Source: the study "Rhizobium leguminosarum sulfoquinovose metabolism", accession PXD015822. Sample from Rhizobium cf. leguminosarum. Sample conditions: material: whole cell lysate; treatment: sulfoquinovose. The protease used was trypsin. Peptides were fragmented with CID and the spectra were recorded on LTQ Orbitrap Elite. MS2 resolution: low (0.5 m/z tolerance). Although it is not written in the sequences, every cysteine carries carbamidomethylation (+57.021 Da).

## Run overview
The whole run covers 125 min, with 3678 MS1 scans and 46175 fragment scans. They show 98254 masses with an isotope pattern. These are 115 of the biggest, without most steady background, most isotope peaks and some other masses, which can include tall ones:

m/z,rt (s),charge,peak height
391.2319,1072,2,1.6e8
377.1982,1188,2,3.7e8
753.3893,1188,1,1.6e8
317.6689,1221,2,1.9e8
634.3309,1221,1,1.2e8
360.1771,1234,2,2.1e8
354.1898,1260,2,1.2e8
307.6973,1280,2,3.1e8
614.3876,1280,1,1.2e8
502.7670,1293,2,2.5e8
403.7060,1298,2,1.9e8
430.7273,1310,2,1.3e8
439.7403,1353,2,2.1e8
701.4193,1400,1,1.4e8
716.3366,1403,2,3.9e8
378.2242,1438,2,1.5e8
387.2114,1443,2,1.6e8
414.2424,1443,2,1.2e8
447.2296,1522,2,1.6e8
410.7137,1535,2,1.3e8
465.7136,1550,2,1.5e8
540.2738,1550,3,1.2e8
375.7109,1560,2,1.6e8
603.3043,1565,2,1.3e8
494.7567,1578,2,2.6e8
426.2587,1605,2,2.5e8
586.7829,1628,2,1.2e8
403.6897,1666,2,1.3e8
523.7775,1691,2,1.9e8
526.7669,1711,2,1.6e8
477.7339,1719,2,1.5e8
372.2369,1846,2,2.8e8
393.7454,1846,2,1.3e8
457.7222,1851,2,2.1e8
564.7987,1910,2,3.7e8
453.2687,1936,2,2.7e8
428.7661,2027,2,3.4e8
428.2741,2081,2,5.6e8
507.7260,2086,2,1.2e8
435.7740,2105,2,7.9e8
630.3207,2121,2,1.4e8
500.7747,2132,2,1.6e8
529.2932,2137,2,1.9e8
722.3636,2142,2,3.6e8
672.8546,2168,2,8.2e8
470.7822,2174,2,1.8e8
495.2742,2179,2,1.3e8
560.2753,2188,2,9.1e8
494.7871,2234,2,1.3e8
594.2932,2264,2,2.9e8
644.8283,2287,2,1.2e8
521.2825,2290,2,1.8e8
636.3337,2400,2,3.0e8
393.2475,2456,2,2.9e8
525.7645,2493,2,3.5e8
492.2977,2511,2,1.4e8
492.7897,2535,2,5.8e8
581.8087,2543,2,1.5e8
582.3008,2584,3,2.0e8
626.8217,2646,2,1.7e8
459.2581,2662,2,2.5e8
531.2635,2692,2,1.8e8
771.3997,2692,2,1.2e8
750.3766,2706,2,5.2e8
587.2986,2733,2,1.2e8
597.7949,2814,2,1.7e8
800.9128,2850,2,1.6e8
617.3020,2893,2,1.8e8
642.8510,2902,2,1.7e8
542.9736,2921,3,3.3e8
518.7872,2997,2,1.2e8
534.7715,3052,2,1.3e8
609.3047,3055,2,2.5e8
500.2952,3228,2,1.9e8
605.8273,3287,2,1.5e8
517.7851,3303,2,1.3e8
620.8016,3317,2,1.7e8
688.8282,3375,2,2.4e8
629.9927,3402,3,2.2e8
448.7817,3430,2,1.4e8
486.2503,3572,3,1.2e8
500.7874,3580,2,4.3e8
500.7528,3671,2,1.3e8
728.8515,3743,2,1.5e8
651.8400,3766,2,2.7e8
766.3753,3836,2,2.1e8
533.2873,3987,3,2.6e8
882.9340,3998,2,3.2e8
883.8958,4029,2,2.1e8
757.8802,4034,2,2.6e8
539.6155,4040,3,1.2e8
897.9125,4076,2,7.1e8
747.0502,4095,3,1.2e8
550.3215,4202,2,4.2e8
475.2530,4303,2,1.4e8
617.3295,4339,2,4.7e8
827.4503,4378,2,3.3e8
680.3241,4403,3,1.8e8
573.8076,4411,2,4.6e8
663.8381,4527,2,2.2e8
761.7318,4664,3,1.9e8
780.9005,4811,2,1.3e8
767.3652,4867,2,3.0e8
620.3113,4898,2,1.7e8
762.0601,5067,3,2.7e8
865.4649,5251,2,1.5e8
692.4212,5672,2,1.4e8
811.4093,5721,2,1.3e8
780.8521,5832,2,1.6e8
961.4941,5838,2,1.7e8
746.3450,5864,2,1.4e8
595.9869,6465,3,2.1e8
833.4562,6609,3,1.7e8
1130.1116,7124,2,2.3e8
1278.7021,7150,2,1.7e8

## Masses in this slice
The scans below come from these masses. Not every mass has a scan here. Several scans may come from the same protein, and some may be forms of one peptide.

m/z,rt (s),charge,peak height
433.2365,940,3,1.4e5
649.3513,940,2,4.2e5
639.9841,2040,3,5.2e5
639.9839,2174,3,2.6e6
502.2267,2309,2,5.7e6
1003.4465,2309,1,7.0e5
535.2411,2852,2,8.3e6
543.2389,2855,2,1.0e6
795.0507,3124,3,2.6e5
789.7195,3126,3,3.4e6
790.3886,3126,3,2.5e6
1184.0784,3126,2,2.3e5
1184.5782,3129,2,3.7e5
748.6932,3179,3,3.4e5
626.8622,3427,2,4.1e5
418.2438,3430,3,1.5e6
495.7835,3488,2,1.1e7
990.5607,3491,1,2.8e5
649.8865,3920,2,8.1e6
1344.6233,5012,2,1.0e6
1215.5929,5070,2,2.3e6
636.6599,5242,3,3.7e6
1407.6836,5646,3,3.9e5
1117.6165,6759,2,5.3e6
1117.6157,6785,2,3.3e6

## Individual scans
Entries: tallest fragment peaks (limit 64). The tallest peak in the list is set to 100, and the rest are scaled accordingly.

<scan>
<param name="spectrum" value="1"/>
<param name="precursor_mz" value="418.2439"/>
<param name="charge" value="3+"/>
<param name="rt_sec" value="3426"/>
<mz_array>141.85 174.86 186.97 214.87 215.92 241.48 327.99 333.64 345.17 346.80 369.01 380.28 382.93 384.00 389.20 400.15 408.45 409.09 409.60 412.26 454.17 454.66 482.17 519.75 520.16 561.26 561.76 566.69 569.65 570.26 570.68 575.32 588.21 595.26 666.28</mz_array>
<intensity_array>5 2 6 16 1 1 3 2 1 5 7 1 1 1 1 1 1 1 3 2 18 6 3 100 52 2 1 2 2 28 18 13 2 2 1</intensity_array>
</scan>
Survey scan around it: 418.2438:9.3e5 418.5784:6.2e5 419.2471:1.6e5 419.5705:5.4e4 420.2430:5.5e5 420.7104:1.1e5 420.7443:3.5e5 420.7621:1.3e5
Proposed peptide: ITMAVAAIHLGR
Match probability: 99%
Protein: GDP-mannose 4,6-dehydratase (gmd, A0A6P0B8G8, Rhizobium leguminosarum)
Fragment annotation:
- y4, 482.17
- y5, 595.26
- y6^2+, 333.64
- y7^2+, 369.01
- y9^2+, 454.17
- y10^2+, 519.75
- y10^3+, 346.80
- y11^2+, 570.26
- b2, 214.87
- y11-H2O^2+, 561.26
- a2, 186.97

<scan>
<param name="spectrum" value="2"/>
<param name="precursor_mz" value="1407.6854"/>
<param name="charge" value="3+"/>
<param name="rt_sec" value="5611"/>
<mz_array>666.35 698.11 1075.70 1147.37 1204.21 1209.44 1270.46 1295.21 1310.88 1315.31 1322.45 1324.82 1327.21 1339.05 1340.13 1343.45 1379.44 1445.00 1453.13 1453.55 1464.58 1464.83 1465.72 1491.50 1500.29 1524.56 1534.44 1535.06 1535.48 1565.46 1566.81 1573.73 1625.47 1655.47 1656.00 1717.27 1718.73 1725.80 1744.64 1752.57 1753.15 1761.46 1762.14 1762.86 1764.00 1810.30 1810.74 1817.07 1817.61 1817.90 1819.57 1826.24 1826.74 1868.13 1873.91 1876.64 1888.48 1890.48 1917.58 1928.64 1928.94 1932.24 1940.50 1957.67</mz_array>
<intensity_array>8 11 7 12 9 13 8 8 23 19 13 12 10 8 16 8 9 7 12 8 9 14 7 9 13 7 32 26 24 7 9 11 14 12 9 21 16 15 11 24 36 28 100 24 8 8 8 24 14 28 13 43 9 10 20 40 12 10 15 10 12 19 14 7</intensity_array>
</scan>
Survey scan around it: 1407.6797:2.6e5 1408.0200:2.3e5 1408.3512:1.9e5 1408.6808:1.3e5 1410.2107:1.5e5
Proposed peptide: IVQQTQPDEIYNLAAQ[Deamidated]SHVGVSFETPEYTADADGVGTLR
Match probability: 45%
Next best: IVQQTQPDEIYN[Deamidated]LAAQSHVGVSFETPEYTADADGVGTLR 25%; IVQQTQPDEIYNLAAQSHVGVSFETPEYTADADGVGTLR with an M+1 precursor 15%
Deamidation and a 13C precursor both add about 1 Da.
Protein: GDP-mannose 4,6-dehydratase (gmd, A0A6P0B8G8, Rhizobium leguminosarum)
Fragment annotation for the first candidate:
- y11, 1075.70
- y14, 1464.83
- y18, 1928.94
- y26^2+, 1340.13
- y28^2+, 1453.55
- y29^2+, 1535.06
- y33^2+, 1762.14
- y34^2+, 1826.24
- y35^2+, 1876.64
- b21^2+, 1147.37
- b25^2+, 1379.44
- b28^2+, 1573.73
- b31^2+, 1717.27
- b32^2+, 1753.15
- b33^2+, 1810.30
- b35^2+, 1888.48
- b13-H2O, 1524.56
- y14 M+1, 1465.72

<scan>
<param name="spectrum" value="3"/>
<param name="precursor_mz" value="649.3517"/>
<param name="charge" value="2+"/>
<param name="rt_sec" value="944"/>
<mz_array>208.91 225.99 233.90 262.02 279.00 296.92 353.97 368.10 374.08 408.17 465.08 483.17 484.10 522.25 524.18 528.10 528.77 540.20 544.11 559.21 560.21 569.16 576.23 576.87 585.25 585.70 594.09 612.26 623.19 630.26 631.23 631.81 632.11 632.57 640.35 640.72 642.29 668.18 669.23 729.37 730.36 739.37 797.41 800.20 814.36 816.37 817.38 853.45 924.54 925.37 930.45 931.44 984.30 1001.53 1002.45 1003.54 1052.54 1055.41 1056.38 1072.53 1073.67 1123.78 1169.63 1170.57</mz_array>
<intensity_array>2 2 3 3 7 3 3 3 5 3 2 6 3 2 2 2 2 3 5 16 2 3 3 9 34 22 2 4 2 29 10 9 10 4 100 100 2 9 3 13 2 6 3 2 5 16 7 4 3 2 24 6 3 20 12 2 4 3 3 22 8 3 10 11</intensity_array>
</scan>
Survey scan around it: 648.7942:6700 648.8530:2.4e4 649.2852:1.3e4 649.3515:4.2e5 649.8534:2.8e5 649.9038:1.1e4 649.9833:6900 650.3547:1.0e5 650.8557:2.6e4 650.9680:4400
Proposed peptide: KPAANSVAGQQAR
Match probability: 99%
Protein: HAMP domain-containing protein (GR204_28495, A0A6P0BGF0, Rhizobium leguminosarum)
Fragment annotation:
- y3, 374.08
- y5, 559.21
- y6, 630.26
- y7, 729.37
- y8, 816.37
- y9, 930.45
- y10, 1001.53
- y11, 1072.53
- y12, 1169.63
- y12^2+, 585.25
- b2, 225.99
- b4, 368.10
- b6, 569.16
- b8, 739.37
- b10, 924.54
- b11, 1052.54
- y6-H2O, 612.26
- y11-NH3, 1055.41
- prec-H2O^2+, 640.72
- y5 M+1, 560.21
- y6 M+1, 631.23
- y7 M+1, 730.36
- y8 M+1, 817.38
- y9 M+1, 931.44
- y10 M+1, 1002.45
- y11-NH3 M+1, 1056.38
- y11 M+1, 1073.67

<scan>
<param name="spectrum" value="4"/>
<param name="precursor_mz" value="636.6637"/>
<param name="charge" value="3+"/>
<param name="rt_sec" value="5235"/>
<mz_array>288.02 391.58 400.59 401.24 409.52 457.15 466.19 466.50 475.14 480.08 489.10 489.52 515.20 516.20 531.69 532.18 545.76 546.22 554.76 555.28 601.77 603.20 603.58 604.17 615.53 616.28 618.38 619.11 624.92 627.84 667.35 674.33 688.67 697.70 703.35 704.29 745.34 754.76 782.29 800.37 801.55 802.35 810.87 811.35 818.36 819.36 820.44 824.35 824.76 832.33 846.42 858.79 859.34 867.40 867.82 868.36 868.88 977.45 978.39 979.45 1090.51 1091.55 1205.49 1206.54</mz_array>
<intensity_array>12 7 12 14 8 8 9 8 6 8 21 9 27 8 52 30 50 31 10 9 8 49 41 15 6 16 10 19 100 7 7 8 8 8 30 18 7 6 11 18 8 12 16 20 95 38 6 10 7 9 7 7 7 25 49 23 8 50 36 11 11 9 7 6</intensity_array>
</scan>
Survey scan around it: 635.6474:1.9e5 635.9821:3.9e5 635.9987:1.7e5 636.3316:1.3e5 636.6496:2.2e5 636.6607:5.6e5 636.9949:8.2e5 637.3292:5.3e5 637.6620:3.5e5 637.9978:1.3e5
Proposed peptide: FILHYGDMIDSTNLLR
Match probability: 90%
Protein: GDP-mannose 4,6-dehydratase (gmd, A0A6P0B8G8, Rhizobium leguminosarum)
Fragment annotation:
- y2, 288.02
- y3, 401.24
- y4, 515.20
- y5, 616.28
- y6, 703.35
- y7, 818.36
- y8^2+, 466.19
- y9^2+, 531.69
- y14^2+, 824.35
- b5, 674.33
- b7, 846.42
- b8, 977.45
- b8^2+, 489.10
- b9, 1090.51
- b9^2+, 545.76
- b10, 1205.49
- b10^2+, 603.20
- b13^2+, 754.76
- b14^2+, 811.35
- b15^2+, 867.82
- y7-H2O, 800.37
- y8-H2O^2+, 457.15
- b8-H2O^2+, 480.08
- b13-H2O^2+, 745.34
- b14-NH3^2+ or b14-H2O^2+, 802.35
- y4 M+1, 516.20
- y6 M+1, 704.29
- y7-H2O M+1, 801.55
- y7 M+1, 819.36
- b8 M+1, 978.39
- b9 M+1, 1091.55
- b10 M+1, 1206.54

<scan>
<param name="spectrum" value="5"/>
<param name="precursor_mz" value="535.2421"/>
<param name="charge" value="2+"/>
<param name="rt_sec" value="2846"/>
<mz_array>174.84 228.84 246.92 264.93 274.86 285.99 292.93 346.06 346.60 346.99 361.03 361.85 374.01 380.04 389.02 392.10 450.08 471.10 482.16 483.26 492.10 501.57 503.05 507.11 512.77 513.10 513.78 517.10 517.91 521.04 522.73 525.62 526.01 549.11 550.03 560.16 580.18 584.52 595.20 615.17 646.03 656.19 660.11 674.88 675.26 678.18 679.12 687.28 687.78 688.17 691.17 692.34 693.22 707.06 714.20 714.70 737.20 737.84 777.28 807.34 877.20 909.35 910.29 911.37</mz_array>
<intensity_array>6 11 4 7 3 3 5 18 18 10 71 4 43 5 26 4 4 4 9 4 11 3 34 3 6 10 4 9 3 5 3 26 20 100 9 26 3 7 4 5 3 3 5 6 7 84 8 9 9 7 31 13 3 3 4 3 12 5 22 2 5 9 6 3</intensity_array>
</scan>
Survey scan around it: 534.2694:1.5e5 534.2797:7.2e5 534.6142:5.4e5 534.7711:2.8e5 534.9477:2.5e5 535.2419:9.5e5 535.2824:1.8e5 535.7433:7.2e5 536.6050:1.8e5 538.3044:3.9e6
Proposed peptide: EYVEGMWR
Match probability: 99%
Protein: GDP-mannose 4,6-dehydratase (gmd, A0A6P0B8G8, Rhizobium leguminosarum)
Fragment annotation:
- y2, 361.03
- y3, 492.10
- y4, 549.11
- y5, 678.18
- y6, 777.28
- y6^2+, 389.02
- b2, 292.93
- b3, 392.10
- b4, 521.04
- y5-H2O, 660.11
- b3-H2O, 374.01
- b4-H2O, 503.05
- b5-H2O, 560.16
- b6-H2O, 691.17
- b7-H2O, 877.20
- a2, 264.93
- prec-H2O^2+, 526.01
- y2 M+1, 361.85
- y4 M+1, 550.03
- y5 M+1, 679.12
- b6-H2O M+1, 692.34

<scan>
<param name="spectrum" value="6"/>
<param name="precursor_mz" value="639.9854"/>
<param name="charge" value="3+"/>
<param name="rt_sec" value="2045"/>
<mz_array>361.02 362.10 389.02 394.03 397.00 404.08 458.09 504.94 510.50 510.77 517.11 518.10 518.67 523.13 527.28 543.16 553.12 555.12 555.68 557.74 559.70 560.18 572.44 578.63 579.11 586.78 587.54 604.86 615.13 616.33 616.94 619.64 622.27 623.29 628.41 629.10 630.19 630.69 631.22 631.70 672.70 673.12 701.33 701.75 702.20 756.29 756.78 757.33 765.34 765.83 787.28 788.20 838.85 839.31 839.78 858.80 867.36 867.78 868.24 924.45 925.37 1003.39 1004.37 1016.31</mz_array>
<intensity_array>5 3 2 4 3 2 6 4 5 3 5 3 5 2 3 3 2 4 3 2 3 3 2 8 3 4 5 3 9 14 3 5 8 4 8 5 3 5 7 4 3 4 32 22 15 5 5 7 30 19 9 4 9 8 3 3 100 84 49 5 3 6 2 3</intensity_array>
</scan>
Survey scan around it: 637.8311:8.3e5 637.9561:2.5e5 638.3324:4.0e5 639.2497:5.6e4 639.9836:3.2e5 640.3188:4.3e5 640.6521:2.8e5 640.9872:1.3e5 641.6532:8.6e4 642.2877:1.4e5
Proposed peptide: ALGFQGDGSGIKPASN[Deamidated]GNAR
Match probability: 75%
Next best: ALGFQGDGSGIKPASNGN[Deamidated]AR 20%
Localization is not certain.
Protein: Tat pathway signal sequence domain protein (A4U53_05185, A0A179BI93, Rhizobium leguminosarum)
Fragment annotation for the first candidate:
- y8, 787.28
- y15^2+, 701.33
- y16^2+, 765.34
- y17^2+, 838.85
- y18^2+, 867.36
- y19^3+, 616.33
- b4, 389.02
- b5, 517.11
- b11, 1003.39
- b13^2+ or y13^2+, 615.13
- y8 M+1, 788.20
- b11 M+1, 1004.37

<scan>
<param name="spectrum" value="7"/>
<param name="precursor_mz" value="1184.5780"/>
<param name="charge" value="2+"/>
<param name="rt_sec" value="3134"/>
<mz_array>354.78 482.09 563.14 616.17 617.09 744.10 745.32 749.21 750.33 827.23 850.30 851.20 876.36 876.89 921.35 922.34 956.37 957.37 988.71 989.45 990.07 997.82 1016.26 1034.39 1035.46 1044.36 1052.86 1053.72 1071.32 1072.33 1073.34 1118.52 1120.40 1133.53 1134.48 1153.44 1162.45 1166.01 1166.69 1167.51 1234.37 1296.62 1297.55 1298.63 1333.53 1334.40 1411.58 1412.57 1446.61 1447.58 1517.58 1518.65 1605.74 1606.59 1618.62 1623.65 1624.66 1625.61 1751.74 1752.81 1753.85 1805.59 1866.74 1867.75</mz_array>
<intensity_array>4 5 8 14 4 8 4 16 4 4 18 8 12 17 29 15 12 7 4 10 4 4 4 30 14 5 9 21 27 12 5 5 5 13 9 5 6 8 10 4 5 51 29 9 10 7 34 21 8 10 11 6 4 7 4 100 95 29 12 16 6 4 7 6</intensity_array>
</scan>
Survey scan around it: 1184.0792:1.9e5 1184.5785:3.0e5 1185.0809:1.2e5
Proposed peptide: MLQQDKPDDYVLATGETTSVR with an M+1 precursor
Match probability: 99%
Protein: GDP-mannose 4,6-dehydratase (gmd, A0A6P0B8G8, Rhizobium leguminosarum)
Fragment annotation:
- y5, 563.14
- y7, 749.21
- y8, 850.30
- y9, 921.35
- y10, 1034.39
- y11, 1133.53
- y12, 1296.62
- y13, 1411.58
- y15, 1623.65
- y16, 1751.74
- y16^2+, 876.89
- y17, 1866.74
- y18^2+, 997.82
- y20^2+, 1118.52
- b5, 616.17
- b8, 956.37
- b9, 1071.32
- b10, 1234.37
- b11, 1333.53
- b12, 1446.61
- b13, 1517.58
- b14, 1618.62
- y15-H2O, 1605.74
- y15-NH3, 1606.59
- y19-H2O^2+, 1052.86
- b5 M+1, 617.09
- y7 M+1, 750.33
- y8 M+1, 851.20
- y9 M+1, 922.34
- b8 M+1, 957.37
- y10 M+1, 1035.46
- b9 M+1, 1072.33
- y11 M+1, 1134.48
- y12 M+1, 1297.55
- b11 M+1, 1334.40
- y13 M+1, 1412.57
- b13 M+1, 1518.65
- y15 M+1, 1624.66
- y16 M+1, 1752.81
- y17 M+1, 1867.75

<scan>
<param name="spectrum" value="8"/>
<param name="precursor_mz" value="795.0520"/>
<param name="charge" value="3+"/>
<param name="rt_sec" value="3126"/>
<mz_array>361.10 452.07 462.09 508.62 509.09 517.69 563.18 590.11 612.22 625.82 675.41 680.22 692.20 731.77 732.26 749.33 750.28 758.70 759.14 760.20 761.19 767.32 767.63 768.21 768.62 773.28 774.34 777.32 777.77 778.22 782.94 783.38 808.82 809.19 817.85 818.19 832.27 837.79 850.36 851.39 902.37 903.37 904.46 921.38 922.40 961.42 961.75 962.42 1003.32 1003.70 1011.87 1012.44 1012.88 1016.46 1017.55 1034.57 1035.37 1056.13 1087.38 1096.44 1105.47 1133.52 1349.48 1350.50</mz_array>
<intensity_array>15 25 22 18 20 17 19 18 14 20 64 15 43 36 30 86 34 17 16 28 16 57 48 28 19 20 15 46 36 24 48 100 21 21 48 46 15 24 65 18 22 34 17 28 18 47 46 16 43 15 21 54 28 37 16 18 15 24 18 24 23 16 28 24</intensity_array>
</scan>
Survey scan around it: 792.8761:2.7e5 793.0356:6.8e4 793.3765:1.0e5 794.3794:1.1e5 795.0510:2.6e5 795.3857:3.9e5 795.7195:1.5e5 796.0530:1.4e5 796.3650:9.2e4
Proposed peptide: M[Oxidation]LQQDKPDDYVLATGETTSVR
Match probability: 99%
Protein: GDP-mannose 4,6-dehydratase (gmd, A0A6P0B8G8, Rhizobium leguminosarum)
Fragment annotation:
- y4, 462.09
- y5, 563.18
- y6, 692.20
- y7, 749.33
- y8, 850.36
- y9, 921.38
- y10, 1034.57
- y10^2+, 517.69
- y11, 1133.52
- b6, 760.20
- b9, 1087.38
- b10^2+, 625.82
- b11, 1349.48
- b11^2+, 675.41
- b12^2+, 731.77
- b13^2+, 767.32
- b14^2+, 817.85
- b17^2+, 961.42
- b18^2+, 1012.44
- b20^2+, 1105.47
- b14-H2O^2+, 808.82
- y3 or a3, 361.10
- y7 M+1, 750.28
- b6 M+1, 761.19
- y8 M+1, 851.39
- y9 M+1, 922.40
- y10 M+1, 1035.37
- b11 M+1, 1350.50

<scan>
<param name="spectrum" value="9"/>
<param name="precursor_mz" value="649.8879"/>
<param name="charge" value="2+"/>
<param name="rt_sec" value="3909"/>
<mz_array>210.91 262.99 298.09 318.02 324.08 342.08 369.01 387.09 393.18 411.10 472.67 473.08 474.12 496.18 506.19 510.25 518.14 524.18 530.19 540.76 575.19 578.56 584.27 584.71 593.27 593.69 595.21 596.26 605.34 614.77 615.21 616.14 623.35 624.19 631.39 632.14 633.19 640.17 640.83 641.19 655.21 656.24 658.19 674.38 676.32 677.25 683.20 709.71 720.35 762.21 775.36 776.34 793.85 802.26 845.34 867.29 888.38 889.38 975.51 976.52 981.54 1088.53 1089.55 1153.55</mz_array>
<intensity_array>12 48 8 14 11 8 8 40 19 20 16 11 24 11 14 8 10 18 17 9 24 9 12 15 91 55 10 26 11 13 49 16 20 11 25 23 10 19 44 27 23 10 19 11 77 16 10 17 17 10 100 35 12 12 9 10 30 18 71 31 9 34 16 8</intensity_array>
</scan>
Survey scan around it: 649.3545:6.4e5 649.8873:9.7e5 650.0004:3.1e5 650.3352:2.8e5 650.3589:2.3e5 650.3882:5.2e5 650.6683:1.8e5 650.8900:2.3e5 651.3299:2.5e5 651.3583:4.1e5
Proposed peptide: LPLSLVTTGVGNK
Match probability: 99%
Protein: Tat pathway signal sequence domain protein (A4U53_05185, A0A179BI93, Rhizobium leguminosarum)
Fragment annotation:
- y3, 318.02
- y5, 474.12
- y6, 575.19
- y7, 676.32
- y8, 775.36
- y9, 888.38
- y10, 975.51
- y11, 1088.53
- y12^2+, 593.27
- b2, 210.91
- b3, 324.08
- b4, 411.10
- b5, 524.18
- b6, 623.35
- b10, 981.54
- b4-H2O, 393.18
- b5-H2O, 506.19
- b6-H2O, 605.34
- a5, 496.18
- prec-H2O^2+, 640.83
- b6 M+1, 624.19
- y7 M+1, 677.25
- y8 M+1, 776.34
- y9 M+1, 889.38
- y10 M+1, 976.52
- y11 M+1, 1089.55

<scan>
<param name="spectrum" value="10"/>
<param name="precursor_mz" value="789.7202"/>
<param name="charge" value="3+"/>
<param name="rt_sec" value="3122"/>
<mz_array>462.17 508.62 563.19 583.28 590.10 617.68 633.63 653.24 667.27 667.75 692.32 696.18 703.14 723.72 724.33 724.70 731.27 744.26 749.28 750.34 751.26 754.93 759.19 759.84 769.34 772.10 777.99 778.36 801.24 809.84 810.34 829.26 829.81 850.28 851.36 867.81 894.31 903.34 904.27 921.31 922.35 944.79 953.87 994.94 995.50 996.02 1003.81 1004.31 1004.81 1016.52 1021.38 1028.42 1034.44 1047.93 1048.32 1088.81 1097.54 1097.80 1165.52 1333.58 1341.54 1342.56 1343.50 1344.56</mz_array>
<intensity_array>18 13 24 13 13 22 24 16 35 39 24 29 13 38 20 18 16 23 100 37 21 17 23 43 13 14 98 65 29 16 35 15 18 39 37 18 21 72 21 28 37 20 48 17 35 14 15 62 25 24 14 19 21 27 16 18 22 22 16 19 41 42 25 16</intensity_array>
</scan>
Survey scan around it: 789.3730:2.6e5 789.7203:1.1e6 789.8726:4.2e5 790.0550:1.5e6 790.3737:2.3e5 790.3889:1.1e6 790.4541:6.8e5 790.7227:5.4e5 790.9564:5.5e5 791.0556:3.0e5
Relative to scan 8, this peptide measures about 16.00 Da lighter. Shared peaks include that scan's y4, y5, y6, y7, y8, y9 and y10. Shifted by that mass, divided by the ion's charge: scan 8's b6 to 744.26, b10^2+ to 617.68, b11 to 1333.58, b11^2+ to 667.75, b12^2+ to 723.72.
Proposed peptide: MLQQDKPDDYVLATGETTSVR
Match probability: 99%
Protein: GDP-mannose 4,6-dehydratase (gmd, A0A6P0B8G8, Rhizobium leguminosarum)
Fragment annotation:
- y4, 462.17
- y5, 563.19
- y6, 692.32
- y7, 749.28
- y8, 850.28
- y9, 921.31
- y10, 1034.44
- b6, 744.26
- b10^2+, 617.68
- b11, 1333.58
- b11^2+, 667.75
- b12^2+, 723.72
- b13^2+, 759.84
- b14^2+, 810.34
- b17^2+, 953.87
- b18^2+, 1004.31
- b19^2+, 1047.93
- y7-H2O, 731.27
- b18-H2O^2+, 994.94
- y7 M+1, 750.34

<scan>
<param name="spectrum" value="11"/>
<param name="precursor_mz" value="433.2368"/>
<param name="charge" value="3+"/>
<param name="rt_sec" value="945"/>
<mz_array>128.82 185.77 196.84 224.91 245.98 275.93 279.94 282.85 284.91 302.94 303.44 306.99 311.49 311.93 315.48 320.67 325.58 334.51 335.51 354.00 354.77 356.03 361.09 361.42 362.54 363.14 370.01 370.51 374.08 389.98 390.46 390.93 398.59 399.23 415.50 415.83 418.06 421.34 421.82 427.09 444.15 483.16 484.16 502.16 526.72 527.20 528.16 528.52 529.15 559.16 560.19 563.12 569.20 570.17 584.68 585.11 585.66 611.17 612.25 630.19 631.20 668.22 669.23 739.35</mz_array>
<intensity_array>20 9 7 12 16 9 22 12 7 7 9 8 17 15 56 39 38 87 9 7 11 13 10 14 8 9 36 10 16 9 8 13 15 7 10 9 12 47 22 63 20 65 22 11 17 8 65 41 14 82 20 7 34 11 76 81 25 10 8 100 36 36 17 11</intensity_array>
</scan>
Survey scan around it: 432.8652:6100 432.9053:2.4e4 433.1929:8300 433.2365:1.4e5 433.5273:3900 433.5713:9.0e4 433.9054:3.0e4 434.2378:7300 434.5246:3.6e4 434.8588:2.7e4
The same neutral mass as scan 3, at another charge and at about the same time. The peaks in common include that scan's b6, b8, y3, y5, y6 and y12^2+.
Proposed peptide: KPAANSVAGQQAR
Match probability: 99%
Protein: HAMP domain-containing protein (GR204_28495, A0A6P0BGF0, Rhizobium leguminosarum)
Fragment annotation:
- y2, 245.98
- y3, 374.08
- y4, 502.16
- y5, 559.16
- y6, 630.19
- y6^2+, 315.48
- y12^2+, 585.11
- b6, 569.20
- b6^2+, 284.91
- b7, 668.22
- b7^2+, 334.51
- b8, 739.35
- b8^2+, 370.01
- b9^2+, 398.59
- b11^2+, 526.72
- prec-H2O^3+, 427.09
- y5 M+1, 560.19
- b6 M+1, 570.17
- y6 M+1, 631.20
- b7 M+1, 669.23

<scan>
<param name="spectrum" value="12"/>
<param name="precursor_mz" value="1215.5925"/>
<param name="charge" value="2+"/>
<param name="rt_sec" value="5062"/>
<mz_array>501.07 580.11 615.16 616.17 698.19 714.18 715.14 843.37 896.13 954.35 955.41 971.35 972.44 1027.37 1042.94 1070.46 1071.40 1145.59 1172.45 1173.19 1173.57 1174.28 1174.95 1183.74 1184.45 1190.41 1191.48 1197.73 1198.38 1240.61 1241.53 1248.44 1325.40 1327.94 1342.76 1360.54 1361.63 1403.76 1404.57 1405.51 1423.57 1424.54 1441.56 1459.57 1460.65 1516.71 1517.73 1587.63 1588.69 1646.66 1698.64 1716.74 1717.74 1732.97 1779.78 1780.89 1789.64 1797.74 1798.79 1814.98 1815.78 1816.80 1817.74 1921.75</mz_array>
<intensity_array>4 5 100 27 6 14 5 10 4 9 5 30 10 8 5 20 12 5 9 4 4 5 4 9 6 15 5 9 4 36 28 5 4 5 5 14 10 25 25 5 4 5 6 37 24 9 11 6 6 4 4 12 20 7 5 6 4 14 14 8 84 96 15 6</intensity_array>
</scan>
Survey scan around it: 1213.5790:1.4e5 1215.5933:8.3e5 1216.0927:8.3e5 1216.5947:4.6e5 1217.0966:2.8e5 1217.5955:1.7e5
Proposed peptide: FYQASTSELYGLVQEVPQNEK
Match probability: 99%
Protein: GDP-mannose 4,6-dehydratase (gmd, A0A6P0B8G8, Rhizobium leguminosarum)
Fragment annotation:
- y5, 615.16
- y6, 714.18
- y7, 843.37
- y8, 971.35
- y9, 1070.46
- y10, 1183.74
- y11, 1240.61
- y12, 1403.76
- y13, 1516.71
- b6, 698.19
- b9, 1027.37
- b10, 1190.41
- b12, 1360.54
- b13, 1459.57
- b14, 1587.63
- b15, 1716.74
- b16, 1815.78
- y4-NH3, 501.07
- y8-NH3, 954.35
- b5-NH3, 580.11
- b10-H2O, 1172.45
- b13-H2O, 1441.56
- b15-H2O, 1698.64
- b16-H2O, 1797.74
- y5 M+1, 616.17
- y6 M+1, 715.14
- y8-NH3 M+1, 955.41
- y8 M+1, 972.44
- y9 M+1, 1071.40
- b10 M+1, 1191.48
- y11 M+1, 1241.53
- b12 M+1, 1361.63
- y12 M+1, 1404.57
- b13 M+1, 1460.65
- b14 M+1, 1588.69
- b16 M+1, 1816.80

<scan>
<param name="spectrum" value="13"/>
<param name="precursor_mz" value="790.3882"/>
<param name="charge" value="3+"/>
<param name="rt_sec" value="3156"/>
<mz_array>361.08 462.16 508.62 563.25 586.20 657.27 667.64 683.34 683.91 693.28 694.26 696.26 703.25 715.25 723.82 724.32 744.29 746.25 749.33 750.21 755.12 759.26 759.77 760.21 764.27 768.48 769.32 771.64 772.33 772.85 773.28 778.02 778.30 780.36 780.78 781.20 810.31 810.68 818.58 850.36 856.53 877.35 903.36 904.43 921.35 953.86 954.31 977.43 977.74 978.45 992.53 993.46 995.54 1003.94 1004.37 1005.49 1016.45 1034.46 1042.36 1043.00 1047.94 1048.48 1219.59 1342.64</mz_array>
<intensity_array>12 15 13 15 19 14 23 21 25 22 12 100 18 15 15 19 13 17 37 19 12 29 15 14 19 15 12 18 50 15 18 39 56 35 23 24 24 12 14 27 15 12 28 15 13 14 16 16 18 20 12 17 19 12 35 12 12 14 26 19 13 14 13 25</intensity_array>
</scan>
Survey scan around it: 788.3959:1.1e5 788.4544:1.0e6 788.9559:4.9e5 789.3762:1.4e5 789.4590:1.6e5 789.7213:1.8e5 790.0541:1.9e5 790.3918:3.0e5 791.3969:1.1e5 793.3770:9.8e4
Proposed peptide: MLQQDKPDDYVLATGETTSVR with an M+2 precursor
Match probability: 95%
Protein: GDP-mannose 4,6-dehydratase (gmd, A0A6P0B8G8, Rhizobium leguminosarum)
Fragment annotation:
- y3, 361.08
- y4, 462.16
- y5, 563.25
- y7, 749.33
- y8, 850.36
- y9, 921.35
- y10, 1034.46
- y14^2+, 764.27
- y20^3+, 746.25
- b6, 744.29
- b11^2+, 667.64
- b12^2+, 724.32
- b13^2+, 759.26
- b18^2+, 1004.37
- b19^2+, 1047.94
- y9-H2O or b16^2+, 903.36
- y7 M+1, 750.21

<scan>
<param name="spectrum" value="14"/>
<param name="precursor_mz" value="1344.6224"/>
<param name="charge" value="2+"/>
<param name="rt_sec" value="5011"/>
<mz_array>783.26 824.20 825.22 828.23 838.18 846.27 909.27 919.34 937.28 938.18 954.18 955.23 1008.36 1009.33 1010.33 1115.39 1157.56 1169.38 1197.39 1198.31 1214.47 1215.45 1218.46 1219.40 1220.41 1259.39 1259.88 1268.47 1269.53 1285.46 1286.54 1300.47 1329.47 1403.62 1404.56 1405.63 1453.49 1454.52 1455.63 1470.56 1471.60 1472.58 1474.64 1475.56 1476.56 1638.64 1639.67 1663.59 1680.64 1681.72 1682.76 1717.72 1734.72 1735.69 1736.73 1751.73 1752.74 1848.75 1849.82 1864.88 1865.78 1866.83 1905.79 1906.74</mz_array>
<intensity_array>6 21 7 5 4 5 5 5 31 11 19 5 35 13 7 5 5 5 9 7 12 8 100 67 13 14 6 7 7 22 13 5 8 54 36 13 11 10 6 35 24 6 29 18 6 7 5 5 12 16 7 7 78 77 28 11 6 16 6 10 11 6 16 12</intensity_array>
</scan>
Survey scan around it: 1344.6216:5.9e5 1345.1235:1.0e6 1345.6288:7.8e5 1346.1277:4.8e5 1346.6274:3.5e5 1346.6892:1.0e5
Proposed peptide: VAGFCTFGNPYAGQPIAIECTAESK
Match probability: 90%
Protein: a variant or close relative of Tat pathway signal sequence domain protein (A4U53_05185, A0A179BI93, Rhizobium leguminosarum)
Fragment annotation:
- y7, 824.20
- y8, 937.28
- y9, 1008.36
- y11, 1218.46
- y13, 1403.62
- y14, 1474.64
- y16, 1734.72
- y17, 1848.75
- y18, 1905.79
- y21^2+, 1157.56
- y23^2+, 1259.39
- b7, 783.26
- b9, 954.18
- b11, 1214.47
- b12, 1285.46
- b14, 1470.56
- b16, 1680.64
- b17, 1751.73
- b18, 1864.88
- y8-H2O, 919.34
- y12-NH3, 1329.47
- y16-NH3, 1717.72
- b11-NH3, 1197.39
- b12-NH3, 1268.47
- b14-NH3, 1453.49
- b16-NH3, 1663.59
- y7 M+1, 825.22
- y8 M+1, 938.18
- b9 M+1, 955.23
- y9 M+1, 1009.33
- b11-NH3 M+1, 1198.31
- b11 M+1, 1215.45
- y11 M+1, 1219.40
- b12-NH3 M+1, 1269.53
- b12 M+1, 1286.54
- y13 M+1, 1404.56
- b14-NH3 M+1, 1454.52
- b14 M+1, 1471.60
- y14 M+1, 1475.56
- y16 M+1, 1735.69
- b17 M+1, 1752.74
- y17 M+1, 1849.82
- b18 M+1, 1865.78
- y18 M+1, 1906.74

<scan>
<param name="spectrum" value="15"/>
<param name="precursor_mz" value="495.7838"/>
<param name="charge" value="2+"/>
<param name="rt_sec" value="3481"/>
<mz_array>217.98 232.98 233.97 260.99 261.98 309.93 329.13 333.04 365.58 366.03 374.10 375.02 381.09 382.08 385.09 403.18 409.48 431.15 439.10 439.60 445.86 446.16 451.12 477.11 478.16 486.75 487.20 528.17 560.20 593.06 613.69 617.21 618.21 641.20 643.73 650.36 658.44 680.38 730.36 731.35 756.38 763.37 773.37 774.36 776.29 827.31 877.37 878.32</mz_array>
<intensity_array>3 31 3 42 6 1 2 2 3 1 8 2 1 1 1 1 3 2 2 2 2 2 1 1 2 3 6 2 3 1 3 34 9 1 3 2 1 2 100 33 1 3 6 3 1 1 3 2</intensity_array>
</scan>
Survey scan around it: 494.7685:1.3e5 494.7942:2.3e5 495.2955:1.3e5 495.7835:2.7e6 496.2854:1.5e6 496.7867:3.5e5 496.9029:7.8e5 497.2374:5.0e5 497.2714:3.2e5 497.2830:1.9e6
Proposed peptide: LFLGNLDAK
Match probability: 99%
Protein: GDP-mannose 4,6-dehydratase (gmd, A0A6P0B8G8, Rhizobium leguminosarum)
Fragment annotation:
- y2, 217.98
- y3, 333.04
- y5, 560.20
- y6, 617.21
- y7, 730.36
- y7^2+, 365.58
- y8, 877.37
- y8^2+, 439.10
- b2, 260.99
- b3, 374.10
- b7, 773.37
- a2, 232.98
- prec-H2O^2+, 486.75
- b3 M+1, 375.02
- y6 M+1, 618.21
- y7 M+1, 731.35
- b7 M+1, 774.36

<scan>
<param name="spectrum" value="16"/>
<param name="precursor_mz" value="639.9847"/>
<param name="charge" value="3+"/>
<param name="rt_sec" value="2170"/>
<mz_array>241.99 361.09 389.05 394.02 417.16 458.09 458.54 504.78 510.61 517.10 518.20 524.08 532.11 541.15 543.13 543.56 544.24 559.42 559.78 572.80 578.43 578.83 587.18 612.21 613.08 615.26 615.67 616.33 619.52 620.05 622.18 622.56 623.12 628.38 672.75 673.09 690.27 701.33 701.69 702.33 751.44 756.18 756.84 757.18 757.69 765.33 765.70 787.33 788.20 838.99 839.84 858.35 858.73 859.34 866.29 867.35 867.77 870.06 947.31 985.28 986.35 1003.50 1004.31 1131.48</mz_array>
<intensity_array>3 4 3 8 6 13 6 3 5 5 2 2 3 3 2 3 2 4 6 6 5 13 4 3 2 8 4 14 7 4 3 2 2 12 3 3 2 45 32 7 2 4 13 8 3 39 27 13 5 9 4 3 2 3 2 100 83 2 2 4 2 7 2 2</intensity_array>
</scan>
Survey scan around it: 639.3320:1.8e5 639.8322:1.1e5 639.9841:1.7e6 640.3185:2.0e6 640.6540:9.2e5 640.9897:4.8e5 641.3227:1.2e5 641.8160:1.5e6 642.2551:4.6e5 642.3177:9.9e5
Proposed peptide: ALGFQGDGSGIKPASN[Deamidated]GNAR
Match probability: 95%
Protein: Tat pathway signal sequence domain protein (A4U53_05185, A0A179BI93, Rhizobium leguminosarum)
Fragment annotation:
- y4, 417.16
- y5, 532.11
- y7, 690.27
- y8, 787.33
- y8^2+, 394.02
- y9^2+, 458.09
- y11^2+, 543.56
- y15^2+, 701.33
- y16^2+, 765.33
- y17^2+, 838.99
- y18^2+, 867.35
- y18^3+, 578.83
- y19^3+, 616.33
- b11, 1003.50
- b12, 1131.48
- b16^2+, 751.44
- y16-NH3^2+, 757.18
- y8 M+1, 788.20
- b11 M+1, 1004.31

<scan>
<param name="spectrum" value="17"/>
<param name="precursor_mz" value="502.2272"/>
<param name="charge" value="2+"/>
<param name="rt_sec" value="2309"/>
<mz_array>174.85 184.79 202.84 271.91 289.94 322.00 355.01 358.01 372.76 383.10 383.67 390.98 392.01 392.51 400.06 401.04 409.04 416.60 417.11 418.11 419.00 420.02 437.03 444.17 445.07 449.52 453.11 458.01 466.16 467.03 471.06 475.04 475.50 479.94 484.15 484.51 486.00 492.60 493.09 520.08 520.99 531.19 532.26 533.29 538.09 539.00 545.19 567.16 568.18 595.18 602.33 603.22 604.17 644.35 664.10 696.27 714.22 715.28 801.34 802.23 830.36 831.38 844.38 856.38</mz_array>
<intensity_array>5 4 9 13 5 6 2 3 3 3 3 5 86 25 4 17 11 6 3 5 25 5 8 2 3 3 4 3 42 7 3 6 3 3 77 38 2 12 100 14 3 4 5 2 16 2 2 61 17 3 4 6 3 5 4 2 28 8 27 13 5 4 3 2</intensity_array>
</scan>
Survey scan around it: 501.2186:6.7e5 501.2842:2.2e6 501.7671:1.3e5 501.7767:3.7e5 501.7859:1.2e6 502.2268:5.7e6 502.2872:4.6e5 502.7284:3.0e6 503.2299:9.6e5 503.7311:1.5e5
Proposed peptide: DSSFTGSFR
Match probability: 99%
Protein: Tat pathway signal sequence domain protein (A4U53_05185, A0A179BI93, Rhizobium leguminosarum)
Fragment annotation:
- y2, 322.00
- y3, 409.04
- y4, 466.16
- y5, 567.16
- y6, 714.22
- y7, 801.34
- y7^2+, 401.04
- b2, 202.84
- b3, 289.94
- b4, 437.03
- b5, 538.09
- b6, 595.18
- y6-H2O, 696.27
- b3-H2O, 271.91
- b4-H2O, 419.00
- b5-H2O, 520.08
- b7-H2O, 664.10
- prec-H2O^2+, 493.09
- b4-H2O M+1, 420.02
- y4 M+1, 467.03
- b5-H2O M+1, 520.99
- b5 M+1, 539.00
- y5 M+1, 568.18
- y6 M+1, 715.28
- y7 M+1, 802.23

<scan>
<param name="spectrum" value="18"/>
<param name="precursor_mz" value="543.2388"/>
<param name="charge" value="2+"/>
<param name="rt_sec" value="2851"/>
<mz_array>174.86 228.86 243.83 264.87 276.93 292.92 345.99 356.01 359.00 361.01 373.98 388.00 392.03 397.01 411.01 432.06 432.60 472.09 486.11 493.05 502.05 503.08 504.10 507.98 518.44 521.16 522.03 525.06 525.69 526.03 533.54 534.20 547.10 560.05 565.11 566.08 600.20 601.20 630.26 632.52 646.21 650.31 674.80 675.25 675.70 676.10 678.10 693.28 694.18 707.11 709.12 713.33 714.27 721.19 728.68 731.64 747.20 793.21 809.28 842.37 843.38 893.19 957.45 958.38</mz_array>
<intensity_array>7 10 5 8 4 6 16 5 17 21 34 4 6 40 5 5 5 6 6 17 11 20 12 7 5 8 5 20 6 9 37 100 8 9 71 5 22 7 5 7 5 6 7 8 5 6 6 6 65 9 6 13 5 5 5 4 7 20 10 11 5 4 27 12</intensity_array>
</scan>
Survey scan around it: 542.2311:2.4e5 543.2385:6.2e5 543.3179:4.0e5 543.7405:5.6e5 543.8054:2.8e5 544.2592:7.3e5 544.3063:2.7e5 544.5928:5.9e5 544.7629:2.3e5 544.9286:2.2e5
Relative to scan 5, this peptide measures about 15.99 Da heavier. The peaks in common include that scan's b2, b3, b4 and y2. Moved by the same mass, divided by the ion's charge: scan 5's y3 to 507.98, y4 to 565.11, y5 to 694.18, y6 to 793.21, y6^2+ to 397.01.
Proposed peptide: EYVEGM[Oxidation]WR
Match probability: 99%
Protein: GDP-mannose 4,6-dehydratase (gmd, A0A6P0B8G8, Rhizobium leguminosarum)
Fragment annotation:
- y1, 174.86
- y2, 361.01
- y3, 507.98
- y4, 565.11
- y5, 694.18
- y6, 793.21
- y6^2+, 397.01
- b2, 292.92
- b3, 392.03
- b4, 521.16
- b3-H2O, 373.98
- b4-H2O, 503.08
- b5-H2O, 560.05
- b6-H2O, 707.11
- b7-H2O, 893.19
- a2, 264.87
- a4, 493.05
- prec-H2O^2+, 534.20
- y4 M+1, 566.08

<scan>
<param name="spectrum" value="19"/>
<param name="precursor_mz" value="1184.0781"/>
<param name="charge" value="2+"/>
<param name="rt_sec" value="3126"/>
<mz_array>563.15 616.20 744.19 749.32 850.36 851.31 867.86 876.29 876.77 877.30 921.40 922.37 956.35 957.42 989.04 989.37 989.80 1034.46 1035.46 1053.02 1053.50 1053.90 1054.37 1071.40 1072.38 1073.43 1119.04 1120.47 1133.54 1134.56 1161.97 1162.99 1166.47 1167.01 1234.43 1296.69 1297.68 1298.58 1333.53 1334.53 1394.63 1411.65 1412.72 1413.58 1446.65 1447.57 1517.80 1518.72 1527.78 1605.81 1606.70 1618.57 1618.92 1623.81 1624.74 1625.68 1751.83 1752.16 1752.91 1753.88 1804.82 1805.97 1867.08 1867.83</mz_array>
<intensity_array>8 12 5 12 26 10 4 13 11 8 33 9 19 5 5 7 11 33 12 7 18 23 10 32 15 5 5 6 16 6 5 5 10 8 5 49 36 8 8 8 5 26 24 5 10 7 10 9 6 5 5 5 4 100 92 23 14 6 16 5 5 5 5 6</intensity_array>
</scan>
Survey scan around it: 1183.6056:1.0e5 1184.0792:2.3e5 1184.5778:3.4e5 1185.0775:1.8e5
The same neutral mass as scan 10, at another charge and at about the same time. The peaks in common include scan 10's b6, b11, y5, y7, y8, y9 and y10.
Proposed peptide: MLQQDKPDDYVLATGETTSVR
Match probability: 99%
Protein: GDP-mannose 4,6-dehydratase (gmd, A0A6P0B8G8, Rhizobium leguminosarum)
Fragment annotation:
- y5, 563.15
- y7, 749.32
- y8, 850.36
- y9, 921.40
- y10, 1034.46
- y11, 1133.54
- y12, 1296.69
- y13, 1411.65
- y15, 1623.81
- y16, 1751.83
- y16^2+, 876.29
- b5, 616.20
- b6, 744.19
- b8, 956.35
- b9, 1071.40
- b10, 1234.43
- b11, 1333.53
- b12, 1446.65
- b13, 1517.80
- b14, 1618.57
- b16, 1804.82
- y13-NH3, 1394.63
- y15-H2O, 1605.81
- y15-NH3, 1606.70
- y18-H2O^2+, 989.04
- y19-H2O^2+, 1053.02
- b9-H2O, 1053.50
- y8 M+1, 851.31
- y9 M+1, 922.37
- b8 M+1, 957.42
- y10 M+1, 1035.46
- b9 M+1, 1072.38
- y11 M+1, 1134.56
- y12 M+1, 1297.68
- b11 M+1, 1334.53
- y13 M+1, 1412.72
- b12 M+1, 1447.57
- b13 M+1, 1518.72
- y15 M+1, 1624.74
- b16 M+1, 1805.97

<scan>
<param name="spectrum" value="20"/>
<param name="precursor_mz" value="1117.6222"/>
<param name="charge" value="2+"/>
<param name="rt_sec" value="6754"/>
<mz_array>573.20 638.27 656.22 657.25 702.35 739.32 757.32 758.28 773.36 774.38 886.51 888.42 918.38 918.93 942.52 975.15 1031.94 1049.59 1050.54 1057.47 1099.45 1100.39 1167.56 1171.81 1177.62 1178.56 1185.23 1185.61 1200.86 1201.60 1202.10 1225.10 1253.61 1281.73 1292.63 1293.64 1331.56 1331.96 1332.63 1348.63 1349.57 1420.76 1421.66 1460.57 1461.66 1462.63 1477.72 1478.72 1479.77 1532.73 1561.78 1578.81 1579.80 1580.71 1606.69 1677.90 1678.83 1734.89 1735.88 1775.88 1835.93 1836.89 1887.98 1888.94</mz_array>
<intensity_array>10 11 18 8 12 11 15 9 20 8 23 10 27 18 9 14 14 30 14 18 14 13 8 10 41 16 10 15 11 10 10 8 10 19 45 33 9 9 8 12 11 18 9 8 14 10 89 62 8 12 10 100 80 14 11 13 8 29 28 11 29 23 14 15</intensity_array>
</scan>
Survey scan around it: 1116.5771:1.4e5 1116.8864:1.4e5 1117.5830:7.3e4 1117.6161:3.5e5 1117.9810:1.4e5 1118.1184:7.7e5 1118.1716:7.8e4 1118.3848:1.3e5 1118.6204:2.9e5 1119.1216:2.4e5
Proposed peptide: TALITGVTGQDGAYLAELLLSK
Match probability: 90%
Protein: GDP-mannose 4,6-dehydratase (gmd, A0A6P0B8G8, Rhizobium leguminosarum)
Fragment annotation:
- y5, 573.20
- y6, 702.35
- y7, 773.36
- y8, 886.51
- y9, 1049.59
- y11, 1177.62
- y12, 1292.63
- y13, 1420.76
- y14, 1477.72
- y15, 1578.81
- y16, 1677.90
- y17, 1734.89
- y18, 1835.93
- y18^2+, 918.38
- y19^2+, 975.15
- b7, 656.22
- b8, 757.32
- b10, 942.52
- b11, 1057.47
- b13, 1185.61
- b14, 1348.63
- b15, 1461.66
- b16, 1532.73
- b19, 1887.98
- y15-NH3, 1561.78
- b13-H2O, 1167.56
- b14-NH3, 1331.56
- b8-H2O or y14^2+, 739.32
- b7 M+1, 657.25
- b8 M+1, 758.28
- y7 M+1, 774.38
- y9 M+1, 1050.54
- y11 M+1, 1178.56
- y12 M+1, 1293.64
- b14 M+1, 1349.57
- y13 M+1, 1421.66
- b15 M+1, 1462.63
- y14 M+1, 1478.72
- y15 M+1, 1579.80
- y16 M+1, 1678.83
- y17 M+1, 1735.88
- y18 M+1, 1836.89
- b19 M+1, 1888.94

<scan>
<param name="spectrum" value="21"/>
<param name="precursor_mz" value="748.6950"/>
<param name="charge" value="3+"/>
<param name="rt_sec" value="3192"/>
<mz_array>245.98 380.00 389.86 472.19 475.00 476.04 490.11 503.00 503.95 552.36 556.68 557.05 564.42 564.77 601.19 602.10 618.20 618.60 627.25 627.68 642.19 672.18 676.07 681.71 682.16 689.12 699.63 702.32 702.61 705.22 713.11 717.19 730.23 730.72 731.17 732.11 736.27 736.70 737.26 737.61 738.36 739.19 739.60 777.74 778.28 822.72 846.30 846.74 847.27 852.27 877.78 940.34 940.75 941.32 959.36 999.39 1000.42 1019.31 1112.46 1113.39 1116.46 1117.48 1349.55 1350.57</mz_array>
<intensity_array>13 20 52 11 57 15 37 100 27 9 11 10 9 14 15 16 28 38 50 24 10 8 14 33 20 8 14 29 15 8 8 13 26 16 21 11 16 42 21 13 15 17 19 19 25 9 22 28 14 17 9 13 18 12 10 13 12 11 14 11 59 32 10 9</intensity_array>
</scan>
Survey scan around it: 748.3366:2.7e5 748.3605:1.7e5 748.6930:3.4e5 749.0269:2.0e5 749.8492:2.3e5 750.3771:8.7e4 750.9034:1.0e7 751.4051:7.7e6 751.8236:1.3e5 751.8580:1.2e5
Proposed peptide: EAYGMHASNGILFNHESPLR with an M+1 precursor
Match probability: 85%
Protein: GDP-mannose 4,6-dehydratase (gmd, A0A6P0B8G8, Rhizobium leguminosarum)
Fragment annotation:
- y4, 472.19
- y5, 601.19
- y7, 852.27
- y8, 999.39
- y9, 1112.46
- y11^2+, 642.19
- y14^2+, 778.28
- y15^2+, 846.74
- y15^3+, 564.77
- y17^2+, 940.75
- y17^3+, 627.25
- y18^3+, 681.71
- b5, 552.36
- b6, 689.12
- y9 M+1, 1113.39

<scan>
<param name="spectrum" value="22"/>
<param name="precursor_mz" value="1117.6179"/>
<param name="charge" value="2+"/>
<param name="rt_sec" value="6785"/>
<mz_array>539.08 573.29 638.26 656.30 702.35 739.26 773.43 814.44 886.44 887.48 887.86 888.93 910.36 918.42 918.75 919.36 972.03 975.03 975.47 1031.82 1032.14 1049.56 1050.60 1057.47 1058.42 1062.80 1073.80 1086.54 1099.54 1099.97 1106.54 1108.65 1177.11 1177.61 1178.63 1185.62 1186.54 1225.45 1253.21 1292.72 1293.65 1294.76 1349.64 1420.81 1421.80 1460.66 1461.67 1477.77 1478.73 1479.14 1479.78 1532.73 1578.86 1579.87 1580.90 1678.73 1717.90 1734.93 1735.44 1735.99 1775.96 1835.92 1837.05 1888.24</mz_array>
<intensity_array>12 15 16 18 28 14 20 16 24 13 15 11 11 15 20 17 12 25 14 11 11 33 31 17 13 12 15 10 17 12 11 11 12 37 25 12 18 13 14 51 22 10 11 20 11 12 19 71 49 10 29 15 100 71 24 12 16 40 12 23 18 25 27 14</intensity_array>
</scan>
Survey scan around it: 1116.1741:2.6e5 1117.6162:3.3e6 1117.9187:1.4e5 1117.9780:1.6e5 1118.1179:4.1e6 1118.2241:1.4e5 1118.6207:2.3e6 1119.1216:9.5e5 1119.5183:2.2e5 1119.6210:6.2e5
Same precursor as scan 20. Recurring here: that scan's y12, y13, y14, y15, y17, y18, y18^2+ and y19^2+.
Proposed peptide: TALITGVTGQDGAYLAELLLSK
Match probability: 99%
Protein: GDP-mannose 4,6-dehydratase (gmd, A0A6P0B8G8, Rhizobium leguminosarum)
Fragment annotation:
- y5, 573.29
- y6, 702.35
- y7, 773.43
- y8, 886.44
- y9, 1049.56
- y11, 1177.61
- y12, 1292.72
- y13, 1420.81
- y14, 1477.77
- y15, 1578.86
- y17, 1734.93
- y18, 1835.92
- y18^2+, 918.42
- y19^2+, 975.03
- y20^2+, 1031.82
- b7, 656.30
- b9, 814.44
- b11, 1057.47
- b13, 1185.62
- b15, 1461.67
- b16, 1532.73
- a12, 1086.54
- y14^2+ or b8-H2O, 739.26
- prec-H2O^2+, 1108.65
- y8 M+1, 887.48
- b11 M+1, 1058.42
- y11 M+1, 1178.63
- y12 M+1, 1293.65
- y13 M+1, 1421.80
- y14 M+1, 1478.73
- y15 M+1, 1579.87
- y18 M+1, 1837.05

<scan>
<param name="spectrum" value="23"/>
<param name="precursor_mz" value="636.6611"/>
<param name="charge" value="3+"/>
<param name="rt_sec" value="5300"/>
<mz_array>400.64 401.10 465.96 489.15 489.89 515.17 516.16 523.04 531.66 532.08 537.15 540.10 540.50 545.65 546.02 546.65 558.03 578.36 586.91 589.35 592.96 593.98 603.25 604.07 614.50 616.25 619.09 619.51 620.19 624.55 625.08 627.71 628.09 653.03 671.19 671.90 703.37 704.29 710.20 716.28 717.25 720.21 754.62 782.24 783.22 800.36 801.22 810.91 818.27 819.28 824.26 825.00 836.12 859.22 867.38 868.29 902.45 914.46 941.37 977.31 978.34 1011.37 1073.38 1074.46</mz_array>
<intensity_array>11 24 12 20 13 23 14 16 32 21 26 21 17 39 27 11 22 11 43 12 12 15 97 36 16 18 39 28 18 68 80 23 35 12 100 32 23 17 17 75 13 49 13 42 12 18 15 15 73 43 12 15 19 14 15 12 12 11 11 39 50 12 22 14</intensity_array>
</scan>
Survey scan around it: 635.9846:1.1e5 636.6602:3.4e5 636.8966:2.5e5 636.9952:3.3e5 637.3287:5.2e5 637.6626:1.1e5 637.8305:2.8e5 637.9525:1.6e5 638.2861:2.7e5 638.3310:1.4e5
The same precursor as scan 4. The peaks in common include scan 4's b15^2+, y3, y4, y5, y6, y7, y9^2+ and y14^2+.
Proposed peptide: FILHYGDMIDSTNLLR
Match probability: 99%
Protein: GDP-mannose 4,6-dehydratase (gmd, A0A6P0B8G8, Rhizobium leguminosarum)
Fragment annotation:
- y3, 401.10
- y4, 515.17
- y5, 616.25
- y6, 703.37
- y7, 818.27
- y9^2+, 531.66
- y10^2+, 589.35
- y14^2+, 824.26
- b8, 977.31
- b8^2+, 489.15
- b9^2+, 545.65
- b10^2+, 603.25
- b14^2+, 810.91
- b15^2+, 867.38
- y7 M+1, 819.28

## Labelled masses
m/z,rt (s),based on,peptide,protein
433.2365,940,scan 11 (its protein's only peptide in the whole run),KPAANSVAGQQAR,HAMP domain-containing protein (A0A6P0BGF0) (rests on one peptide)
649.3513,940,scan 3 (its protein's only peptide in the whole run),KPAANSVAGQQAR,HAMP domain-containing protein (A0A6P0BGF0) (rests on one peptide)
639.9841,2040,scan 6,ALGFQGDGSGIKPASN[Deamidated]GNAR (site uncertain),Tat pathway signal sequence domain protein (A0A179BI93)
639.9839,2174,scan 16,ALGFQGDGSGIKPASN[Deamidated]GNAR,Tat pathway signal sequence domain protein (A0A179BI93)
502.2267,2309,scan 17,DSSFTGSFR,Tat pathway signal sequence domain protein (A0A179BI93)
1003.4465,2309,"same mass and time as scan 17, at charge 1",DSSFTGSFR,Tat pathway signal sequence domain protein (A0A179BI93)
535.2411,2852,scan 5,EYVEGMWR,gmd
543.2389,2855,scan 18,EYVEGM[Oxidation]WR,gmd
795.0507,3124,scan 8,M[Oxidation]LQQDKPDDYVLATGETTSVR,gmd
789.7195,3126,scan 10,MLQQDKPDDYVLATGETTSVR,gmd
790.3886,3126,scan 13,MLQQDKPDDYVLATGETTSVR with an M+2 precursor,gmd
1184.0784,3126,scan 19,MLQQDKPDDYVLATGETTSVR,gmd
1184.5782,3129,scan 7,MLQQDKPDDYVLATGETTSVR with an M+1 precursor,gmd
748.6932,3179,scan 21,EAYGMHASNGILFNHESPLR with an M+1 precursor,gmd
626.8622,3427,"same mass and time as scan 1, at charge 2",ITMAVAAIHLGR,gmd
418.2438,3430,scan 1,ITMAVAAIHLGR,gmd
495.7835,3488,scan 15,LFLGNLDAK,gmd
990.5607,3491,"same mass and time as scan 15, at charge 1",LFLGNLDAK,gmd
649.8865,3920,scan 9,LPLSLVTTGVGNK,Tat pathway signal sequence domain protein (A0A179BI93)
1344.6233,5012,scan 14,VAGFCTFGNPYAGQPIAIECTAESK,a variant or close relative of Tat pathway signal sequence domain protein (A0A179BI93)
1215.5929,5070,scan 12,FYQASTSELYGLVQEVPQNEK,gmd
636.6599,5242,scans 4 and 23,FILHYGDMIDSTNLLR,gmd
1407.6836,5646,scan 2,IVQQTQPDEIYNLAAQ[Deamidated]SHVGVSFETPEYTADADGVGTLR (uncertain),gmd
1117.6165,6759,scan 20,TALITGVTGQDGAYLAELLLSK,gmd
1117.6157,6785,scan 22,TALITGVTGQDGAYLAELLLSK,gmd

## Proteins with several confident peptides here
- Scans 1, 2, 4, 5, 7, 8, 10, 12, 13, 15, 18, 19, 20, 21, 22 and 23: 9 peptides of GDP-mannose 4,6-dehydratase (gmd, A0A6P0B8G8, Rhizobium leguminosarum). These scans cover residues 4-25, 58-112, 128-148, 173-192, 201-212, 216-224 and 232-260 of its 353 residues.
- Scans 6, 9, 14, 16 and 17: 4 peptides of Tat pathway signal sequence domain protein (A4U53_05185, A0A179BI93, Rhizobium leguminosarum) or of its close relatives.